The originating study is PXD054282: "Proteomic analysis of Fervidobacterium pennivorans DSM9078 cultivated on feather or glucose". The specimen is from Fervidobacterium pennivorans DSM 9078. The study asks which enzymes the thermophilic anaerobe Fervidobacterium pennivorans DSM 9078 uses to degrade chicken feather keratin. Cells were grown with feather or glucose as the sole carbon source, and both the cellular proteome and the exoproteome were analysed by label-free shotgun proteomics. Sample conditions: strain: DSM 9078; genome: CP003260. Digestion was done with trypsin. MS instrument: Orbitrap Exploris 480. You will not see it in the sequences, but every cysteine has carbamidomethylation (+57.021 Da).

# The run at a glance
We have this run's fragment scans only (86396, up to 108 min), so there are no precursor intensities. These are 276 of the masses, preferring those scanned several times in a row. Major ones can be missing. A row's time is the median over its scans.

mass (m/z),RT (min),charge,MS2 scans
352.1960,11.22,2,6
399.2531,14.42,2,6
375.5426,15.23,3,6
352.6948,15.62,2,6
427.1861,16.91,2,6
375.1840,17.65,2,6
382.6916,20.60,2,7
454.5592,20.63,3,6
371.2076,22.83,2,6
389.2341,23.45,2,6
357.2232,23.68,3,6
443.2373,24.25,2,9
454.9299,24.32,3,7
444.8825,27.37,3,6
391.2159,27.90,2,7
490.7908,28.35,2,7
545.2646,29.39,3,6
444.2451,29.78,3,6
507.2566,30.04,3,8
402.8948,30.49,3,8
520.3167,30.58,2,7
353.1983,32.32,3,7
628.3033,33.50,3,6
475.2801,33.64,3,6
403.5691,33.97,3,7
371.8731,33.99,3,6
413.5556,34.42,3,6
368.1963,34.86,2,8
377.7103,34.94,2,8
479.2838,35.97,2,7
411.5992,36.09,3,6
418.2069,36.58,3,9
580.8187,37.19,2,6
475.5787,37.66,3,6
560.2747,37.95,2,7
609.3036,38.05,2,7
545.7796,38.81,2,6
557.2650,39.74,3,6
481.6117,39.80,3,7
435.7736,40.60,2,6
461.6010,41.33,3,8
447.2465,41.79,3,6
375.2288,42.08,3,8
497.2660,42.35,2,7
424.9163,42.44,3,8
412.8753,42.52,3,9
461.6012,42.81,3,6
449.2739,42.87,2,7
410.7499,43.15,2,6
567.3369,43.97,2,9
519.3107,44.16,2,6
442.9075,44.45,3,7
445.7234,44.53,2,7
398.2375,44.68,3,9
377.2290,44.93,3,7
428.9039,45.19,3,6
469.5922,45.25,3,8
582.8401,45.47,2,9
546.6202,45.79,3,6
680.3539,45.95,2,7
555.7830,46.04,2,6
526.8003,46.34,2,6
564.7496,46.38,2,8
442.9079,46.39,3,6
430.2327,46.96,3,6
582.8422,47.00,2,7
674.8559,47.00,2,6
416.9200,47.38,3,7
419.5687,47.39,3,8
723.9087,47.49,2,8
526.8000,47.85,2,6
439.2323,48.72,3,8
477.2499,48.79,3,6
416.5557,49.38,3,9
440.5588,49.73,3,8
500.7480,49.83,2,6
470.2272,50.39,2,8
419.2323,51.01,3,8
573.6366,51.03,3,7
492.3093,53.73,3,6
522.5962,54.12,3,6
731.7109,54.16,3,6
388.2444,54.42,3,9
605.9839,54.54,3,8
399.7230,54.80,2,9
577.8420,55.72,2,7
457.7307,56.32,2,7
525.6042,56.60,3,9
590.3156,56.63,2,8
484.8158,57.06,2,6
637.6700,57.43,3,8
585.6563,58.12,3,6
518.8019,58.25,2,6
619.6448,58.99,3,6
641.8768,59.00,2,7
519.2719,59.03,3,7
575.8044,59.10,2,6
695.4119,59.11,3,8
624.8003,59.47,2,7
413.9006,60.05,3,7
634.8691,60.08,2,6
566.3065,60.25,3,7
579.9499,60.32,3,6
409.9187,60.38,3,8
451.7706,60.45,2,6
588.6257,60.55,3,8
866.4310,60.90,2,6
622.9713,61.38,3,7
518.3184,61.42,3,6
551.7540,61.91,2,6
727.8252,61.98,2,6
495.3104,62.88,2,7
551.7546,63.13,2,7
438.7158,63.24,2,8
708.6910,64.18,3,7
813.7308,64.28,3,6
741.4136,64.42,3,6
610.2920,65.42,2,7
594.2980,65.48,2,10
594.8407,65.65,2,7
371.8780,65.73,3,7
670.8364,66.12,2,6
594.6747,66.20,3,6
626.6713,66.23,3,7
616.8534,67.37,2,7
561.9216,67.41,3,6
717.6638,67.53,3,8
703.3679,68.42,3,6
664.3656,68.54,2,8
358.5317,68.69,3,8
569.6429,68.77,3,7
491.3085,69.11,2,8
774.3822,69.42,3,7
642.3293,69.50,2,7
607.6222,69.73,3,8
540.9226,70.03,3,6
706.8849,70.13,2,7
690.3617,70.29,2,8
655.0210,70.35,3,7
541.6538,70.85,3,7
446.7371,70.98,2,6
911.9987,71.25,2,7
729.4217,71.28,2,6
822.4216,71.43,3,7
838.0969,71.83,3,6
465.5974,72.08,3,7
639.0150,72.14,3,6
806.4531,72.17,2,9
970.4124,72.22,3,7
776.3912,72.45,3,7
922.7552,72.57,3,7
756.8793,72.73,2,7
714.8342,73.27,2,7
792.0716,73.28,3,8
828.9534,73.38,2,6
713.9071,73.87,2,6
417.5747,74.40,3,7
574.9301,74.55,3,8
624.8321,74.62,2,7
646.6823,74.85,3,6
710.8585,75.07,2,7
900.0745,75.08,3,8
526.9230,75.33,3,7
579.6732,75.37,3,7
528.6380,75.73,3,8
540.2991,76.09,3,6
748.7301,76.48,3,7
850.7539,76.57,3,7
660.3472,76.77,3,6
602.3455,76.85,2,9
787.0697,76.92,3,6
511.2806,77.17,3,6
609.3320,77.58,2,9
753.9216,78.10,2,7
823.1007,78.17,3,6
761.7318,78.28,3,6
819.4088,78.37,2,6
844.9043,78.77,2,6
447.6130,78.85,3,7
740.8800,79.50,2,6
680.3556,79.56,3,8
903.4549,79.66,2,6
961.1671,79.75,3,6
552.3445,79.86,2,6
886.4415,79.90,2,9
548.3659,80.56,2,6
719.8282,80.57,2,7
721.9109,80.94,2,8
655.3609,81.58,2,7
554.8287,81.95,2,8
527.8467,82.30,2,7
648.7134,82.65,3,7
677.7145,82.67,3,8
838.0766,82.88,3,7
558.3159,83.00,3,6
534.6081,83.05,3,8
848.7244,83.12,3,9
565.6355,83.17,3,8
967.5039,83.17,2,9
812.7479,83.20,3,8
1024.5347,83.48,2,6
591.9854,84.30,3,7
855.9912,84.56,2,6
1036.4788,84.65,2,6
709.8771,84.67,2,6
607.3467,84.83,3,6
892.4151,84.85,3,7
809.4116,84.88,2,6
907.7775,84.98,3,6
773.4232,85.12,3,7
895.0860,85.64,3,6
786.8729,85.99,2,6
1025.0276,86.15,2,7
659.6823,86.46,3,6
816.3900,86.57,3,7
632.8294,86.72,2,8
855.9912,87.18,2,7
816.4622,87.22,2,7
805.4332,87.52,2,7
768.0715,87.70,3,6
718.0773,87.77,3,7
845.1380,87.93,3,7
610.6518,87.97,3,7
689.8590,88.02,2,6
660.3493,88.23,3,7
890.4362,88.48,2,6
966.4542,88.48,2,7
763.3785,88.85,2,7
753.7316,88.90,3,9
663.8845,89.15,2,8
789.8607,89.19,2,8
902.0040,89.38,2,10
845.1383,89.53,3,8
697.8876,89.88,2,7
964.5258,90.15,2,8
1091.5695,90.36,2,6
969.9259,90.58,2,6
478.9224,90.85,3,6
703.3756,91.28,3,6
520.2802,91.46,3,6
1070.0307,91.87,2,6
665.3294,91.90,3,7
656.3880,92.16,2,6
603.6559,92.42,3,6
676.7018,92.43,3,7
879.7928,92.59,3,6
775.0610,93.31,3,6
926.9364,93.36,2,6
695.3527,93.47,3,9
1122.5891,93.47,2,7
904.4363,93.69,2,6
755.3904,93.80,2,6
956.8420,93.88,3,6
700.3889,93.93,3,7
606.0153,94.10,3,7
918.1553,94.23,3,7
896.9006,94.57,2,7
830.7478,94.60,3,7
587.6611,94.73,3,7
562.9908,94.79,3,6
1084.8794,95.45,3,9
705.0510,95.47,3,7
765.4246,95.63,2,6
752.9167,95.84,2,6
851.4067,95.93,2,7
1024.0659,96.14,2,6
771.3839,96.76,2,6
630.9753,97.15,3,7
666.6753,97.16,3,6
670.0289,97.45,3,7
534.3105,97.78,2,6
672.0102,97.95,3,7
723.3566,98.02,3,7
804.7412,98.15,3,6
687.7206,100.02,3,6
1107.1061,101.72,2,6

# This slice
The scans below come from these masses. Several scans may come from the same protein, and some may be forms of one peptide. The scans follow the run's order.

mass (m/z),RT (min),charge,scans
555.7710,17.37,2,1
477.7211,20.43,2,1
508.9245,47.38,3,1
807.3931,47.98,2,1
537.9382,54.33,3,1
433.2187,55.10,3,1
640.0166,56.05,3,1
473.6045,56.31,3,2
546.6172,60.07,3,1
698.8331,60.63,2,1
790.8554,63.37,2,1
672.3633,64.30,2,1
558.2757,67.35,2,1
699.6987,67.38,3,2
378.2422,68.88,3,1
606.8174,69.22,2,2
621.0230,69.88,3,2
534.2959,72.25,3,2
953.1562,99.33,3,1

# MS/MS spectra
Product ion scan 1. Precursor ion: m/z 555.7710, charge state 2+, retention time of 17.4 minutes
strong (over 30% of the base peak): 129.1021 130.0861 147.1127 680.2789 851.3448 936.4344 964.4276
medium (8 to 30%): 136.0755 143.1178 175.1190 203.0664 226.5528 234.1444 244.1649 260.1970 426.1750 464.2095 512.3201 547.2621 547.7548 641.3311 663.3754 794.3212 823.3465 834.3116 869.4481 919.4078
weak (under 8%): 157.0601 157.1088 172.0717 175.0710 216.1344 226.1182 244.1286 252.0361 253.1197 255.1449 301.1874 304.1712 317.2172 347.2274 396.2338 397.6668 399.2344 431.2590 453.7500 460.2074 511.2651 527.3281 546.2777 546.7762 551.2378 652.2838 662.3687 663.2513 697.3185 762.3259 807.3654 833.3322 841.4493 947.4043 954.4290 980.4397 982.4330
Peak assignments:
147.1127: y1
260.1970: y2
317.2172: y3
431.2590: y4
216.1344: y4²⁺
807.3654: y7
954.4290: y8
304.1712: b2
464.2095: b3
551.2378: b4
680.2789: b5
794.3212: b6
397.6668: b6²⁺
851.3448: b7
426.1750: b7²⁺
964.4276: b8
129.1021: y1-H2O
130.0861: y1-NH3
663.2513: b5-NH3
833.3322: b7-H2O
834.3116: b7-NH3
947.4043: b8-NH3
652.2838: a5
823.3465: a7
936.4344: a8
547.2621: p-NH3²⁺
172.0717: NG internal
Candidate peptides:
- RFCSENGIK (99%)

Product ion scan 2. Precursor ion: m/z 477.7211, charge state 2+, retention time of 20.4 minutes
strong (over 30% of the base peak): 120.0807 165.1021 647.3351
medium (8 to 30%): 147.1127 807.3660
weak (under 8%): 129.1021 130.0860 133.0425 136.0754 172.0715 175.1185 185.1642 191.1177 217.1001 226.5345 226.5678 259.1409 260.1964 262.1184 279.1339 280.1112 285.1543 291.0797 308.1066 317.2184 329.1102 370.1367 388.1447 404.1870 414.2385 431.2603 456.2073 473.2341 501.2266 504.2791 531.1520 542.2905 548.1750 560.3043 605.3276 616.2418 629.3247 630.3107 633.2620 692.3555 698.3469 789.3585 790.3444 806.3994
Compared with scan 1, the neutral mass is about 156.10 Da lighter. The peaks in common include scan 1's y1, y2, y3, y4 and y7. Shifted by that mass: scan 1's b3 to 308.1066 (b2 here).
Peak assignments:
147.1127: y1
260.1964: y2
317.2184: y3
431.2603: y4
560.3043: y5
647.3351: y6
807.3660: y7
404.1870: y7²⁺
308.1066: b2
129.1021: y1-H2O
130.0860: y1-NH3
414.2385: y4-NH3
542.2905: y5-H2O
629.3247: y6-H2O
630.3107: y6-NH3
789.3585: y7-H2O
790.3444: y7-NH3
280.1112: a2
172.0715: NG internal
285.1543: NGI internal
388.1447: SENG internal
120.0807: immonium F
133.0425: immonium C(cam)
Candidate peptides:
- FCSENGIK (99%)
Probable co-eluting peptide: FNSTVTER/2 at m/z 477.24, with y1 175.1185, b2 262.1184, y4 504.2791, y5 605.3276, y6 692.3555, y7 806.3994

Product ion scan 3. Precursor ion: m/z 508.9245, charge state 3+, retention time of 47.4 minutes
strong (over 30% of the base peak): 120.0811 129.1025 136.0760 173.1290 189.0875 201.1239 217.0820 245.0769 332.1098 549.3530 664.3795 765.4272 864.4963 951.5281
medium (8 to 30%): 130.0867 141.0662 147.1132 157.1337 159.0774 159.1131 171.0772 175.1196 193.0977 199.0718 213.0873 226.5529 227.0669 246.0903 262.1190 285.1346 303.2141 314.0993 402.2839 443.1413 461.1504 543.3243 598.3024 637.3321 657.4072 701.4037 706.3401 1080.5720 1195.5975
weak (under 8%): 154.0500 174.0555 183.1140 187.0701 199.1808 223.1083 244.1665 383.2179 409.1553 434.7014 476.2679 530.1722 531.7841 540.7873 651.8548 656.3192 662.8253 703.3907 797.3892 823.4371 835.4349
Peak assignments:
147.1132: y1
303.2141: y2
402.2839: y3
549.3530: y4
664.3795: y5
765.4272: y6
383.2179: y6²⁺
864.4963: y7
951.5281: y8
476.2679: y8²⁺
1080.5720: y9
540.7873: y9²⁺
1195.5975: y10
598.3024: y10²⁺
662.8253: y11²⁺
706.3401: y12²⁺
201.1239: b2
129.1025: y1-H2O
130.0867: y1-NH3
531.7841: y9-H2O²⁺
183.1140: b2-H2O
173.1290: a2
189.0875: SE-CO internal
199.0718: SE-H2O internal
217.0820: SE internal
227.0669: ED-H2O internal
245.0769: ED internal
314.0993: SED-H2O internal
332.1098: SED internal
461.1504: SEDE internal
120.0811: immonium F
Candidate peptides:
- ISEDESVTDFVRK (99%)

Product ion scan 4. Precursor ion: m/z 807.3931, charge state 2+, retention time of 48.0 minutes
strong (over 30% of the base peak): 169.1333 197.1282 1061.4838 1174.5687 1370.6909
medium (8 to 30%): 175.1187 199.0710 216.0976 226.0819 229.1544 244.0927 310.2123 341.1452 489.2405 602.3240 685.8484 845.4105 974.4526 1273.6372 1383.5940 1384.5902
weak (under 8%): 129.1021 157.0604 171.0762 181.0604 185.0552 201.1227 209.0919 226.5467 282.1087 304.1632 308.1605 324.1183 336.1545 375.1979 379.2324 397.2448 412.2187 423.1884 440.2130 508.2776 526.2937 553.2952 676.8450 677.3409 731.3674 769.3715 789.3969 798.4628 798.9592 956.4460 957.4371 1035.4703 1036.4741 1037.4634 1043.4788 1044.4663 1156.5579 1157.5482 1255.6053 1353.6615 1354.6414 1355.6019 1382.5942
Peak assignments:
175.1187: y1
304.1632: y2
375.1979: y3
489.2405: y4
602.3240: y5
731.3674: y6
845.4105: y7
974.4526: y8
1061.4838: y9
1174.5687: y10
1273.6372: y11
1370.6909: y12
685.8484: y12²⁺
244.0927: b2
341.1452: b3
440.2130: b4
553.2952: b5
769.3715: b7
956.4460: y8-H2O
1043.4788: y9-H2O
1044.4663: y9-NH3
1156.5579: y10-H2O
1157.5482: y10-NH3
1353.6615: y12-NH3
676.8450: y12-H2O²⁺
677.3409: y12-NH3²⁺
226.0819: b2-H2O
324.1183: b3-NH3
423.1884: b4-NH3
216.0976: a2
412.2187: a4
169.1333: PV-CO internal
197.1282: PV internal
201.1227: LS internal
310.2123: PVL internal
397.2448: PVLS internal
Candidate peptides:
- NEPVLSENELNAER (99%)

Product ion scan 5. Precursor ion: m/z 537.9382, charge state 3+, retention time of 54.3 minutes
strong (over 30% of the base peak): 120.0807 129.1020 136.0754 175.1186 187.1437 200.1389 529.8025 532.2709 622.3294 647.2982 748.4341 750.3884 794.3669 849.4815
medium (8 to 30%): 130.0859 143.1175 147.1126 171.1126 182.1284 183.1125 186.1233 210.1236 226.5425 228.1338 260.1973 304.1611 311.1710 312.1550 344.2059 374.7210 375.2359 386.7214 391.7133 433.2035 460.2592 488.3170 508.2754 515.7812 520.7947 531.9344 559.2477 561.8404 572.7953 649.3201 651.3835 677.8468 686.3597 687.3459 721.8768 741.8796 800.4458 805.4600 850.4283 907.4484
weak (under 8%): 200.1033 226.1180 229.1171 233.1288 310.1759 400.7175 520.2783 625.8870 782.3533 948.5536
Peak assignments:
175.1186: y1
304.1611: y2
433.2035: y3
532.2709: y4
647.2982: y5
794.3669: y6
907.4484: y7
649.3201: y10²⁺
741.8796: y12²⁺
559.2477: b5-H2O
687.3459: b6-H2O
400.7175: b7-H2O²⁺
531.9344: p-H2O³⁺
120.0807: immonium F
Candidate peptides:
- EGKFDKLFDVEER (99%)
Probable co-eluting peptide: QVTPYLLSR/2 at m/z 538.81, with b2 228.1338, y3 375.2359, y4 488.3170, y5 651.3835, y6 748.4341, y7 849.4815, y8 948.5536

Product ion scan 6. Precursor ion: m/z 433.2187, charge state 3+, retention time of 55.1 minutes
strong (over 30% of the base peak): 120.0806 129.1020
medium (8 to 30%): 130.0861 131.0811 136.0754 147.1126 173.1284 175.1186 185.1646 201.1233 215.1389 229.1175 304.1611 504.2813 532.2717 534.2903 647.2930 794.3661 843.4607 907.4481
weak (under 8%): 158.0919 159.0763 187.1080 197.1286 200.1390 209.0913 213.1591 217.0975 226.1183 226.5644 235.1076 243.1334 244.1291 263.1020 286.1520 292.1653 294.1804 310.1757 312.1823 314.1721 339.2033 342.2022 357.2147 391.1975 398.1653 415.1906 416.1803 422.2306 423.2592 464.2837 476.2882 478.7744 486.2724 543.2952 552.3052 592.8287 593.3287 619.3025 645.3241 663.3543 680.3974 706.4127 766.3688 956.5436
Compared with scan 5, the neutral mass is about 314.16 Da lighter. Shared peaks include that scan's y1, y2, y4, y5, y6 and y7.
Peak assignments:
175.1186: y1
304.1611: y2
532.2717: y4
647.2930: y5
794.3661: y6
907.4481: y7
263.1020: b2
391.1975: b3
504.2813: b4
766.3688: b6
158.0919: y1-NH3
286.1520: y2-H2O
415.1906: y3-H2O
416.1803: y3-NH3
486.2724: b4-H2O
244.1291: b4-NH3²⁺
235.1076: a2
476.2882: a4
201.1233: VE-CO internal
229.1175: VE internal
357.2147: DKL internal
120.0806: immonium F
Candidate peptides:
- FDKLFDVEER (99%)
Probable co-eluting peptide: LVEIYKEIYK/3 at m/z 433.25, with y1 147.1126, b2 213.1591, y2 310.1757, b3 342.2022, y3 423.2592, y4 552.3052, y5 680.3974, y6 843.4607, y7 956.5436

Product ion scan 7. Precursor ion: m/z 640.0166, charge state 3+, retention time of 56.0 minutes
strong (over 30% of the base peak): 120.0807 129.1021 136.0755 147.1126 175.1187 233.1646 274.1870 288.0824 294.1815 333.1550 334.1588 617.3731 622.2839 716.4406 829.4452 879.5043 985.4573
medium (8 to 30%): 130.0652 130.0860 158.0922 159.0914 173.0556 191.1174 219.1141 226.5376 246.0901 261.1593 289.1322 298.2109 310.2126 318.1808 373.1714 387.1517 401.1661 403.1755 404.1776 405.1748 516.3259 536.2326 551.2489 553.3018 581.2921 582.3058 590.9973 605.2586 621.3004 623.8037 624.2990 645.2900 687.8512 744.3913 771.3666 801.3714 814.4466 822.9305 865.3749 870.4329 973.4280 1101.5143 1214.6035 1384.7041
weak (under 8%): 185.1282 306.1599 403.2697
Peak assignments:
175.1187: y1
274.1870: y2
623.8037: y11²⁺
687.8512: y12²⁺
744.3913: y13²⁺
829.4452: y15²⁺
553.3018: y15³⁺
590.9973: y16³⁺
261.1593: b2
318.1808: b3
822.9305: b15²⁺
158.0922: y1-NH3
233.1646: a2
120.0807: immonium F
Candidate peptides:
- FLGLLKEEGSAVREDVR (90%)

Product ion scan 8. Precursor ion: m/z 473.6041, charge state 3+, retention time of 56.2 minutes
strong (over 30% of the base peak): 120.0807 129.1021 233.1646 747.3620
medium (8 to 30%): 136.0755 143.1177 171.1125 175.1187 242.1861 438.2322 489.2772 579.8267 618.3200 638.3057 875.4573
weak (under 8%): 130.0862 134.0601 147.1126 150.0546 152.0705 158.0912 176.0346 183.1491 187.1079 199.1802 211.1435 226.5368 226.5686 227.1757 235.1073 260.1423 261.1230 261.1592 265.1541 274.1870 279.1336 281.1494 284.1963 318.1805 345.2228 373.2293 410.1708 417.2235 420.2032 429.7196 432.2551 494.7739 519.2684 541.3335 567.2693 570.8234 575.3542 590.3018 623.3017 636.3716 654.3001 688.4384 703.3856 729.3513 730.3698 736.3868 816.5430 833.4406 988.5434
Against scan 7, the neutral mass is about 499.24 Da lighter. Shared peaks include that scan's b2, b3, y1 and y2. Moved by the same mass, divided by the ion's charge: that scan's y12²⁺ to 438.2322 (y8²⁺ here), y13²⁺ to 494.7739 (y9²⁺ here), y15²⁺ to 579.8267 (y11²⁺ here).
Peak assignments:
175.1187: y1
274.1870: y2
345.2228: y3
432.2551: y4
489.2772: y5
618.3200: y6
747.3620: y7
875.4573: y8
438.2322: y8²⁺
988.5434: y9
494.7739: y9²⁺
579.8267: y11²⁺
636.3716: y12²⁺
261.1592: b2
318.1805: b3
158.0912: y1-NH3
729.3513: y7-H2O
429.7196: y8-NH3²⁺
570.8234: y11-H2O²⁺
233.1646: a2
143.1177: LG-CO internal
171.1125: LG internal
199.1802: LL-CO internal
227.1757: LL internal
242.1861: LK internal
284.1963: LGL internal
120.0807: immonium F
Candidate peptides:
- FLGLLKEEGSAVR (99%)

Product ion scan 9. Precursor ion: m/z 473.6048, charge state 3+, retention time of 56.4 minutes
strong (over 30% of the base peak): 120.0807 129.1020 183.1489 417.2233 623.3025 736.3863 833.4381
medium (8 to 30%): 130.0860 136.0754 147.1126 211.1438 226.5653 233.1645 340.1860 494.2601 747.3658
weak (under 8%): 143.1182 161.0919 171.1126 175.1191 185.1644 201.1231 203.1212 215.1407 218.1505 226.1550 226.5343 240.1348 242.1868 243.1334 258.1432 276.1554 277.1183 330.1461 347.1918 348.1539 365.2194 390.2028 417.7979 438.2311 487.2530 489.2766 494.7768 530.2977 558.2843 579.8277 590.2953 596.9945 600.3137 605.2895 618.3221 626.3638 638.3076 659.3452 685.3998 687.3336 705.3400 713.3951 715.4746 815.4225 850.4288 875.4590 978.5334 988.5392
The same precursor as scan 8 and at about the same time. Shared peaks include that scan's y5, y6, y7, y8, y8²⁺, y9, y9²⁺ and y11²⁺.
Peak assignments:
175.1191: y1
489.2766: y5
618.3221: y6
747.3658: y7
875.4590: y8
438.2311: y8²⁺
988.5392: y9
494.7768: y9²⁺
579.8277: y11²⁺
600.3137: y6-H2O
233.1645: a2
120.0807: immonium F
Candidate peptides:
- FLGLLKEEGSAVR (99%)
Probable co-eluting peptide: LPLEFAEK/2 at m/z 473.77, with y1 147.1126, b2 211.1438, y2 276.1554, y3 347.1918, y4 494.2601, y5 623.3025, y6 736.3863, y7 833.4381

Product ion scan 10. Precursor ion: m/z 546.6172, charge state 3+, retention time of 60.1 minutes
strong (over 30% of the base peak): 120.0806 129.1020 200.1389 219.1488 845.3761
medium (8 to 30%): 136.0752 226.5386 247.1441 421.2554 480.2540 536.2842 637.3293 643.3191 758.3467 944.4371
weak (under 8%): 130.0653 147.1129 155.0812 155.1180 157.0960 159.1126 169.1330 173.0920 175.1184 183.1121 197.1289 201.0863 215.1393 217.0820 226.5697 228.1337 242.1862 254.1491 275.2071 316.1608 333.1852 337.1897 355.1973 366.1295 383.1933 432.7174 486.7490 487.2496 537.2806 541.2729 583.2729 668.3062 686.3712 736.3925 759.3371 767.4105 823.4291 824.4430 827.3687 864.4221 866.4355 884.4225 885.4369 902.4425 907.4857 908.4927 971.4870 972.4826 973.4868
Peak assignments:
175.1184: y1
421.2554: y3
536.2842: y4
637.3293: y5
736.3925: y6
823.4291: y7
242.1862: b2
686.3712: b6
902.4425: b8
169.1330: b3-H2O²⁺
120.0806: immonium F
Candidate peptides:
- IKISEDESVTDFVR (99%)

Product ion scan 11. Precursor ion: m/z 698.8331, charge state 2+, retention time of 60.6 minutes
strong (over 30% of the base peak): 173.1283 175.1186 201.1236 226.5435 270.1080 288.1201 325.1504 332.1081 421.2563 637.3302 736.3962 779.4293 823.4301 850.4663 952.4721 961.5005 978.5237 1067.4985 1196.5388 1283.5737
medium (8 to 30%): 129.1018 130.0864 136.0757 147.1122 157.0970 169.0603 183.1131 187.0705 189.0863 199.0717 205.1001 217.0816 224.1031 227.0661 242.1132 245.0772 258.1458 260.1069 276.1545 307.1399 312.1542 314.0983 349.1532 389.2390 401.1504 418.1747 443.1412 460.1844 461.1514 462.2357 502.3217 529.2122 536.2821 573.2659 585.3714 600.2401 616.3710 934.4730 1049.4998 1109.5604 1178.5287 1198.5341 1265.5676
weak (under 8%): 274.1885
Relative to scan 3, the neutral mass is about 128.10 Da lighter. Recurring here: scan 3's b2. Moved by the same mass: scan 3's y2 to 175.1186 (y1 here), y3 to 274.1885 (y2 here), y4 to 421.2563 (y3 here), y5 to 536.2821 (y4 here), y6 to 637.3302 (y5 here).
Peak assignments:
175.1186: y1
274.1885: y2
421.2563: y3
536.2821: y4
637.3302: y5
736.3962: y6
823.4301: y7
952.4721: y8
1067.4985: y9
1196.5388: y10
1283.5737: y11
201.1236: b2
1178.5287: y10-H2O
1265.5676: y11-H2O
183.1131: b2-H2O
312.1542: b3-H2O
173.1283: a2
189.0863: SE-CO internal
199.0717: SE-H2O internal
217.0816: SE internal
227.0661: ED-H2O internal
245.0772: ED internal
314.0983: SED-H2O internal
332.1081: SED internal
461.1514: SEDE internal
Candidate peptides:
- ISEDESVTDFVR (99%)
Probable co-eluting peptide: EGTMQAYNILEK/2 at m/z 698.84, with y1 147.1122, b2 187.0705, y2 276.1545, b3 288.1201, y3 389.2390, y4 502.3217, y6 779.4293, y7 850.4663, y8 978.5237, y9 1109.5604

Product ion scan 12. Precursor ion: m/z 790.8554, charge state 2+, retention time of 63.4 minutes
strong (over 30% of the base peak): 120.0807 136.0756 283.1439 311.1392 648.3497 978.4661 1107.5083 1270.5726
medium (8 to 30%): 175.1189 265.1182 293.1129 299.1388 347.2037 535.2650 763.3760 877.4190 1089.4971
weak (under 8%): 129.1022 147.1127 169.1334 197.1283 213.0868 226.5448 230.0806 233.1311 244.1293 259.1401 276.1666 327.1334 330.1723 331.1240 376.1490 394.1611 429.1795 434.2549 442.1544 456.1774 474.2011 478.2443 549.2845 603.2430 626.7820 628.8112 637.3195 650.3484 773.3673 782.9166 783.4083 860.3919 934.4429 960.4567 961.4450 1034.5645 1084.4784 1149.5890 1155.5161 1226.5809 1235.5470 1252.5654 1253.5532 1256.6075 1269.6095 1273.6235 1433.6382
Peak assignments:
175.1189: y1
276.1666: y2
347.2037: y3
478.2443: y4
535.2650: y5
648.3497: y6
763.3760: y7
877.4190: y8
978.4661: y9
1107.5083: y10
1270.5726: y11
1433.6382: y12
311.1392: b2
474.2011: b3
603.2430: b4
259.1401: y2-NH3
860.3919: y8-NH3
960.4567: y9-H2O
961.4450: y9-NH3
1089.4971: y10-H2O
1252.5654: y11-H2O
1253.5532: y11-NH3
626.7820: y11-H2O²⁺
283.1439: a2
265.1182: YE-CO internal
293.1129: YE internal
299.1388: YY-CO internal
327.1334: YY internal
331.1240: TND internal
376.1490: YET-H2O internal
394.1611: YET internal
456.1774: YYE internal
120.0807: immonium F
136.0756: immonium Y
Candidate peptides:
- FYYETNDLGMATR (99%)

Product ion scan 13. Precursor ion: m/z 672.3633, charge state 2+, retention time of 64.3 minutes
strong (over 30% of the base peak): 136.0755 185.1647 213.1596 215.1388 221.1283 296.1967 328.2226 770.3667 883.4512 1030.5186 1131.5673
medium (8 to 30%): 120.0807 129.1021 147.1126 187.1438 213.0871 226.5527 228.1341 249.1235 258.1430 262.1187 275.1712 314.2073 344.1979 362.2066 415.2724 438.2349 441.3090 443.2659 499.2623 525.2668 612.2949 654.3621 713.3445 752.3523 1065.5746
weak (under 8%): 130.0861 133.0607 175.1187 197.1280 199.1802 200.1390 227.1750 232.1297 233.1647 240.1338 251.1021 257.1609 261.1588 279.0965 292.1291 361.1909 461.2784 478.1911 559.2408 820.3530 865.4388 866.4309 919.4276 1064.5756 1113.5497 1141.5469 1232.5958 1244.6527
Peak assignments:
147.1126: y1
275.1712: y2
438.2349: y3
525.2668: y4
612.2949: y5
713.3445: y6
770.3667: y7
883.4512: y8
1030.5186: y9
1131.5673: y10
1244.6527: y11
213.1596: b2
314.2073: b3
461.2784: b4
129.1021: y1-H2O
130.0861: y1-NH3
257.1609: y2-H2O
258.1430: y2-NH3
752.3523: y7-H2O
865.4388: y8-H2O
866.4309: y8-NH3
1113.5497: y10-H2O
296.1967: b3-H2O
443.2659: b4-H2O
185.1647: a2
187.1438: LT-CO internal
197.1280: LT-H2O internal
215.1388: LT internal
221.1283: TF-CO internal
233.1647: FL-CO internal
249.1235: TF internal
251.1021: SY internal
261.1588: FL internal
292.1291: YQ internal
344.1979: LTF-H2O internal
362.2066: LTF internal
120.0807: immonium F
136.0755: immonium Y
Candidate peptides:
- VLTFLGTSSYQK (99%)

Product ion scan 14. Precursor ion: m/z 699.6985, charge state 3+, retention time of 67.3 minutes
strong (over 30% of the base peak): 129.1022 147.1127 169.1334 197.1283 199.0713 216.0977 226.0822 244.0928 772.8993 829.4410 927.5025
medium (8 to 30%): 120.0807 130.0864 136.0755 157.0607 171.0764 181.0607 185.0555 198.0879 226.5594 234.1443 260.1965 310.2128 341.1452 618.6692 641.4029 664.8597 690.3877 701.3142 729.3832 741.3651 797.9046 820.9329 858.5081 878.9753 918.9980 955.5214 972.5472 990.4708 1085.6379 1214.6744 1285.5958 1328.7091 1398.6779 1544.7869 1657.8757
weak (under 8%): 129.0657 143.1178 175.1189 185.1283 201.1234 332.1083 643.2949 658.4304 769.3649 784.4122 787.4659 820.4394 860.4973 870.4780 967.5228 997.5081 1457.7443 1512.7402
Compared with scan 4, the neutral mass is about 483.30 Da heavier. Shared peaks include scan 4's b2, b3 and b7. Shifted by that mass: scan 4's y1 to 658.4304 (y5 here), y2 to 787.4659 (y6 here), y3 to 858.5081 (y7 here), y4 to 972.5472 (y8 here), y5 to 1085.6379 (y9 here).
Peak assignments:
147.1127: y1
260.1965: y2
658.4304: y5
787.4659: y6
858.5081: y7
972.5472: y8
1085.6379: y9
1214.6744: y10
1328.7091: y11
664.8597: y11²⁺
729.3832: y12²⁺
1544.7869: y13
772.8993: y13²⁺
1657.8757: y14
829.4410: y14²⁺
878.9753: y15²⁺
927.5025: y16²⁺
618.6692: y16³⁺
244.0928: b2
341.1452: b3
769.3649: b7
129.1022: y1-H2O
130.0864: y1-NH3
641.4029: y5-NH3
955.5214: y8-NH3
820.4394: y14-H2O²⁺
820.9329: y14-NH3²⁺
226.0822: b2-H2O
216.0977: a2
169.1334: PV-CO internal
197.1283: PV internal
201.1234: LS internal
310.2128: PVL internal
Candidate peptides:
- NEPVLSENELNAERELLK (99%)

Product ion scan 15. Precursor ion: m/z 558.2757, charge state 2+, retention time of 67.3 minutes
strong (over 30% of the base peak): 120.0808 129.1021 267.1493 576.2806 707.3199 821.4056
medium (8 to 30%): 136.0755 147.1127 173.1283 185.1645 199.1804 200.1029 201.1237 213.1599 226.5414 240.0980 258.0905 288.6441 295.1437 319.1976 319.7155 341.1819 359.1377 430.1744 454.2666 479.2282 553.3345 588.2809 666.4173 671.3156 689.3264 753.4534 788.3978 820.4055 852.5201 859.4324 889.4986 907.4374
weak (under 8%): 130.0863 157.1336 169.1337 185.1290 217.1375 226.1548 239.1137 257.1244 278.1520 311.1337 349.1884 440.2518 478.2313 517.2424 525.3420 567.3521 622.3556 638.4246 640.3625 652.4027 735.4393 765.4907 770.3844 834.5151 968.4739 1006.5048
Peak assignments:
147.1127: y1
278.1520: y2
349.1884: y3
478.2313: y4
821.4056: y7
968.4739: y8
295.1437: b2
129.1021: y1-H2O
130.0863: y1-NH3
267.1493: a2
120.0808: immonium F
Candidate peptides:
- FFLTEEAMK (90%)

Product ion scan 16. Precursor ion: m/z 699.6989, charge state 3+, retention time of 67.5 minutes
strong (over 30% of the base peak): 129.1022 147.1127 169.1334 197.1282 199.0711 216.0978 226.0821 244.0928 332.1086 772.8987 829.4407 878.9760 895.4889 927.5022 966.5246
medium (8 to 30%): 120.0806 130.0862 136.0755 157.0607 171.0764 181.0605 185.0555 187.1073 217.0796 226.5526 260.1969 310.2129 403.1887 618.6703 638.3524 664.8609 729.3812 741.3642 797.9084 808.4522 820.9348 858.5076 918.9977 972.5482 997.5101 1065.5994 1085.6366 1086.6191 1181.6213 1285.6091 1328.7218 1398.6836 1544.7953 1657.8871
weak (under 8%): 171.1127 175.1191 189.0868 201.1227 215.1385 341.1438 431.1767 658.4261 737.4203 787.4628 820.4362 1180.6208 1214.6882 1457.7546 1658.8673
The same precursor as scan 14 and at about the same time. Recurring here: scan 14's y12²⁺, y13, y13²⁺, y14, y14²⁺, y15²⁺, y16²⁺ and y16³⁺.
Peak assignments:
147.1127: y1
260.1969: y2
658.4261: y5
787.4628: y6
858.5076: y7
972.5482: y8
1085.6366: y9
1214.6882: y10
1328.7218: y11
664.8609: y11²⁺
1457.7546: y12
729.3812: y12²⁺
1544.7953: y13
772.8987: y13²⁺
1657.8871: y14
829.4407: y14²⁺
878.9760: y15²⁺
927.5022: y16²⁺
618.6703: y16³⁺
244.0928: b2
341.1438: b3
129.1022: y1-H2O
130.0862: y1-NH3
820.4362: y14-H2O²⁺
820.9348: y14-NH3²⁺
918.9977: y16-NH3²⁺
226.0821: b2-H2O
216.0978: a2
169.1334: PV-CO internal
197.1282: PV internal
201.1227: LS internal
310.2129: PVL internal
Candidate peptides:
- NEPVLSENELNAERELLK (99%)

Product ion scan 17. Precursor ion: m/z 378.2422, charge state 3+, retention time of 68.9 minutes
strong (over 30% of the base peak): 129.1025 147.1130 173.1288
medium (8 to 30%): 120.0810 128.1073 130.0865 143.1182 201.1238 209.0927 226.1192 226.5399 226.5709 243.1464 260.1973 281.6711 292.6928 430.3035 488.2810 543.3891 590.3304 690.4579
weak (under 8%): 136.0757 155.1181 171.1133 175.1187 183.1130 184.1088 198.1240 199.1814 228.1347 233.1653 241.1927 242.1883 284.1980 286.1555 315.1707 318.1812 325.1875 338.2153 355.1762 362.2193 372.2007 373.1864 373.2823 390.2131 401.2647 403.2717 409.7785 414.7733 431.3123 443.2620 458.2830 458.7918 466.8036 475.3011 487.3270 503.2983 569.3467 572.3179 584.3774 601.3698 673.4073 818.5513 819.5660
Peak assignments:
147.1130: y1
260.1973: y2
373.2823: y3
430.3035: y4
543.3891: y5
690.4579: y6
818.5513: y7
409.7785: y7²⁺
466.8036: y8²⁺
201.1238: b2
315.1707: b3
443.2620: b4
590.3304: b5
129.1025: y1-H2O
130.0865: y1-NH3
242.1883: y2-H2O
401.2647: y7-NH3²⁺
458.2830: y8-NH3²⁺
183.1130: b2-H2O
572.3179: b5-H2O
173.1288: a2
143.1182: LG-CO internal
171.1133: LG internal
228.1347: LN internal
243.1464: NK internal
284.1980: LGL internal
318.1812: FLG internal
390.2131: NKF internal
503.2983: LNKF internal
120.0810: immonium F
Candidate peptides:
- SLNKFLGLLK (99%)

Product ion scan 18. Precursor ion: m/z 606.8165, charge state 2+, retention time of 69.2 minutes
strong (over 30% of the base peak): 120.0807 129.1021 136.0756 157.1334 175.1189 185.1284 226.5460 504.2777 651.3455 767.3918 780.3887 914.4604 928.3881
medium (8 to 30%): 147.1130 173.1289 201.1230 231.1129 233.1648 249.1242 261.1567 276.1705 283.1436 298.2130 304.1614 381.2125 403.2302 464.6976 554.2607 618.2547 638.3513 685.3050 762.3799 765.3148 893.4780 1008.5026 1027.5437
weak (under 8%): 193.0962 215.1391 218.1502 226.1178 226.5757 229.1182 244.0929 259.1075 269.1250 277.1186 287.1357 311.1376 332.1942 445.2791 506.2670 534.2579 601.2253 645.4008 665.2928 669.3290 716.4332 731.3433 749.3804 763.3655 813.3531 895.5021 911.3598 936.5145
Peak assignments:
147.1130: y1
261.1567: y2
332.1942: y3
445.2791: y4
645.4008: y6
716.4332: y7
936.5145: y9
277.1186: b2
129.1021: y1-H2O
259.1075: b2-H2O
249.1242: a2
298.2130: ILA internal
120.0807: immonium F
136.0756: immonium Y
Candidate peptides:
- EFGYASILANK (90%)
Probable co-eluting peptide: YFKDMQDIEFTVER/3 at m/z 607.62, with y1 175.1189, y2 304.1614, b2 311.1376, y3 403.2302, y4 504.2777, b4 554.2607, y5 651.3455, b5 685.3050, y6 780.3887, y7 893.4780, b7 928.3881, y8 1008.5026

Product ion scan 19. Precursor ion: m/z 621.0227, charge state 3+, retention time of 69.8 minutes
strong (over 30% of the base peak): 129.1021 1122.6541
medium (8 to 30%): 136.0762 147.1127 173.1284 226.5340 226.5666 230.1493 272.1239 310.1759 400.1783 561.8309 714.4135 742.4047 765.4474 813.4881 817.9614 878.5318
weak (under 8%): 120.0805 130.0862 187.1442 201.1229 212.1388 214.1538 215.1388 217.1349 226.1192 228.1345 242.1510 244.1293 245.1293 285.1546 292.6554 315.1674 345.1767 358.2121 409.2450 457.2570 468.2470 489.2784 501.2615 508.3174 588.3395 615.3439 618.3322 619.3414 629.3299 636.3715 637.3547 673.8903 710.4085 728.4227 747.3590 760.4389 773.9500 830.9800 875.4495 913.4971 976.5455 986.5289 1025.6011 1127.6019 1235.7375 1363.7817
Compared with scan 9, this peptide measures about 442.25 Da heavier. Shared peaks include that scan's y5, y6, y7 and y8.
Peak assignments:
489.2784: y5
618.3322: y6
747.3590: y7
875.4495: y8
636.3715: y12²⁺
773.9500: y14²⁺
830.9800: y15²⁺
201.1229: b2
315.1674: b3
760.4389: b7
765.4474: y14-NH3²⁺
173.1284: a2
615.3439: p-NH3³⁺
120.0805: immonium F
Candidate peptides:
- SLNKFLGLLKEEGSAVR (90%)

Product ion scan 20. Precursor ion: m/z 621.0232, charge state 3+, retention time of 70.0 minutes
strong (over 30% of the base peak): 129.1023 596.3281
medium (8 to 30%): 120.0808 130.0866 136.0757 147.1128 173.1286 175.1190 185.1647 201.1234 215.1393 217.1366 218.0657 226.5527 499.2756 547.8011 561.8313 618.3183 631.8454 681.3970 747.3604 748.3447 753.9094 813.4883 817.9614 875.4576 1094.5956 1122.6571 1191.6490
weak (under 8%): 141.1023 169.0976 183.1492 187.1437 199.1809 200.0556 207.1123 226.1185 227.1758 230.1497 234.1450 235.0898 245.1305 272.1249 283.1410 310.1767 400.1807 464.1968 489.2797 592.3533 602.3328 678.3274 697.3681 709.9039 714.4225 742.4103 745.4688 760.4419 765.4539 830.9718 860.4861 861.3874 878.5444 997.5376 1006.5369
The same precursor as scan 19 and at about the same time. Recurring here: scan 19's b2, b7, y5, y6, y7, y8 and y15²⁺.
Peak assignments:
175.1190: y1
489.2797: y5
618.3183: y6
747.3604: y7
875.4576: y8
709.9039: y13²⁺
830.9718: y15²⁺
201.1234: b2
760.4419: b7
173.1286: a2
120.0808: immonium F
Candidate peptides:
- SLNKFLGLLKEEGSAVR (99%)

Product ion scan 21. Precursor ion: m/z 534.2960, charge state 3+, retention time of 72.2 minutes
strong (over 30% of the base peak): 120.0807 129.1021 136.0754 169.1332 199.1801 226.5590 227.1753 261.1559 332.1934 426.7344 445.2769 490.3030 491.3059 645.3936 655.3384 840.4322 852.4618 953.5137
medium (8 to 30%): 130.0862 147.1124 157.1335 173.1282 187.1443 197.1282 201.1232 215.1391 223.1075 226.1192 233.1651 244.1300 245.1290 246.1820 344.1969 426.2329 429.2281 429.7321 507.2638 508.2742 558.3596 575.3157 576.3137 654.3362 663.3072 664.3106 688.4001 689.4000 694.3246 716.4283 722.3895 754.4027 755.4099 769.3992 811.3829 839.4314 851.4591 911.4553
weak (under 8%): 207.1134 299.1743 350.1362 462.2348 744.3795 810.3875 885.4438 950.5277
Relative to scan 18, the neutral mass is about 388.25 Da heavier. Shared peaks include that scan's y1, y3, y4, y6 and y7.
Peak assignments:
147.1124: y1
332.1934: y3
445.2769: y4
558.3596: y5
645.3936: y6
716.4283: y7
261.1559: b2
722.3895: b6
885.4438: b7
129.1021: y1-H2O
130.0862: y1-NH3
244.1300: y2-NH3
233.1651: a2
462.2348: KEFG internal
120.0807: immonium F
136.0754: immonium Y
Candidate peptides:
- LFKEFGYASILANK (99%)

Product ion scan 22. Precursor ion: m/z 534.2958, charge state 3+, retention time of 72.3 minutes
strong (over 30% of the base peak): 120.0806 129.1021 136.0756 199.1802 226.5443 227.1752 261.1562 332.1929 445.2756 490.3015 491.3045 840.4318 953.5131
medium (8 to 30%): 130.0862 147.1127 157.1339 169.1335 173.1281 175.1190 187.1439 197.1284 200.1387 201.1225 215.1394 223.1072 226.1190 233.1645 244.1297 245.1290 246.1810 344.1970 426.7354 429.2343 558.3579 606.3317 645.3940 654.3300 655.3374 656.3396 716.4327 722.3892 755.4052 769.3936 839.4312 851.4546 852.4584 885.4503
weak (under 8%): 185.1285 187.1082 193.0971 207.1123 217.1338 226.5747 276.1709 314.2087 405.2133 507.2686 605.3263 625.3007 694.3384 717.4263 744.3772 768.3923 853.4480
Same precursor as scan 21 and at about the same time. Shared peaks include that scan's b6, b7, y1, y3, y4, y5, y6 and y7.
Peak assignments:
147.1127: y1
332.1929: y3
445.2756: y4
558.3579: y5
645.3940: y6
716.4327: y7
261.1562: b2
722.3892: b6
885.4503: b7
129.1021: y1-H2O
130.0862: y1-NH3
244.1297: y2-NH3
233.1645: a2
314.2087: SIL internal
405.2133: FKE internal
120.0806: immonium F
136.0756: immonium Y
Candidate peptides:
- LFKEFGYASILANK (99%)
Probable co-eluting peptide: ILAYDPFVK/2 at m/z 533.30, with b2 227.1752, y2 246.1810, y4 490.3015, y5 605.3263, y6 768.3923, y7 839.4312

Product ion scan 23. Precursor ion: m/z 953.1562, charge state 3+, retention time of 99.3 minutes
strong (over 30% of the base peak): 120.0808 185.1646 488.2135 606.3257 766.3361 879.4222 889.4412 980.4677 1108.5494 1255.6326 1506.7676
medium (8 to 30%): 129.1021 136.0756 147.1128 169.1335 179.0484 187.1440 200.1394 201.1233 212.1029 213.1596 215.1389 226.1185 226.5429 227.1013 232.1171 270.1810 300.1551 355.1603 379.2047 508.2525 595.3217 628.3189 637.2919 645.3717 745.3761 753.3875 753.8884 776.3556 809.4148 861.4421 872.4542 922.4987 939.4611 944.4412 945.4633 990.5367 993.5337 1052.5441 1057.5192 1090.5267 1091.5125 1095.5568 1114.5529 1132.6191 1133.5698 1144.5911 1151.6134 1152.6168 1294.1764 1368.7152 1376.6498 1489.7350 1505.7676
Peak assignments:
147.1128: y1
595.3217: y4
809.4148: y6
922.4987: y7
993.5337: y8
1255.6326: y10
628.3189: y10²⁺
1368.7152: y11
872.4542: y14²⁺
776.3556: b6
889.4412: b7
1114.5529: b9
1376.6498: b11
1489.7350: b12
745.3761: b12²⁺
129.1021: y1-H2O
861.4421: a7
300.1551: DAI internal
488.2135: PQFD internal
120.0808: immonium F
136.0756: immonium Y
Candidate peptides:
- EDVREFIPQFDLLFDAIVDRYEK (99%)

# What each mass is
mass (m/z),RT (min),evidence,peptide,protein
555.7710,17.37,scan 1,RFCSENGIK,"CRISPR-associated protein, Csx2 family (H9UDL5)"
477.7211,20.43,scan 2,FCSENGIK,"CRISPR-associated protein, Csx2 family (H9UDL5)"
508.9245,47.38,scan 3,ISEDESVTDFVRK,"CRISPR-associated protein, Csx2 family (H9UDL5)"
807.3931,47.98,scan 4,NEPVLSENELNAER,"CRISPR-associated protein, Csx2 family (H9UDL5)"
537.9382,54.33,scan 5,EGKFDKLFDVEER,"CRISPR-associated protein, Csx2 family (H9UDL5)"
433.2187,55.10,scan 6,FDKLFDVEER,"CRISPR-associated protein, Csx2 family (H9UDL5)"
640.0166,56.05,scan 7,FLGLLKEEGSAVREDVR,"CRISPR-associated protein, Csx2 family (H9UDL5)"
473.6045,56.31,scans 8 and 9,FLGLLKEEGSAVR,"CRISPR-associated protein, Csx2 family (H9UDL5)"
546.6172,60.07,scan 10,IKISEDESVTDFVR,"CRISPR-associated protein, Csx2 family (H9UDL5)"
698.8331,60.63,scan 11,ISEDESVTDFVR,"CRISPR-associated protein, Csx2 family (H9UDL5)"
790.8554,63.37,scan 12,FYYETNDLGMATR,"CRISPR-associated protein, Csx2 family (H9UDL5)"
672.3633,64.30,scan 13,VLTFLGTSSYQK,"CRISPR-associated protein, Csx2 family (H9UDL5)"
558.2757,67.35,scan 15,FFLTEEAMK,"CRISPR-associated protein, Csx2 family (H9UDL5)"
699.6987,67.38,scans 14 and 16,NEPVLSENELNAERELLK,"CRISPR-associated protein, Csx2 family (H9UDL5)"
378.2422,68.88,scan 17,SLNKFLGLLK,"CRISPR-associated protein, Csx2 family (H9UDL5)"
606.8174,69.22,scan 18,EFGYASILANK,"CRISPR-associated protein, Csx2 family (H9UDL5)"
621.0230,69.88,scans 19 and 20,SLNKFLGLLKEEGSAVR,"CRISPR-associated protein, Csx2 family (H9UDL5)"
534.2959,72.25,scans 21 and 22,LFKEFGYASILANK,"CRISPR-associated protein, Csx2 family (H9UDL5)"
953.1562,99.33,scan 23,EDVREFIPQFDLLFDAIVDRYEK,"CRISPR-associated protein, Csx2 family (H9UDL5)"

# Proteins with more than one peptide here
- Scans 1, 2, 3, 4, 5, 6, 7, 8, 9, 10, 11, 12, 13, 14, 15, 16, 17, 18, 19, 20, 21, 22 and 23: 19 peptides of CRISPR-associated protein, Csx2 family (Ferpe_1541, H9UDL5). These scans cover residues 4-15, 50-58, 67-75, 79-93, 168-181, 228-267, 277-307 and 321-333 of its 531 residues.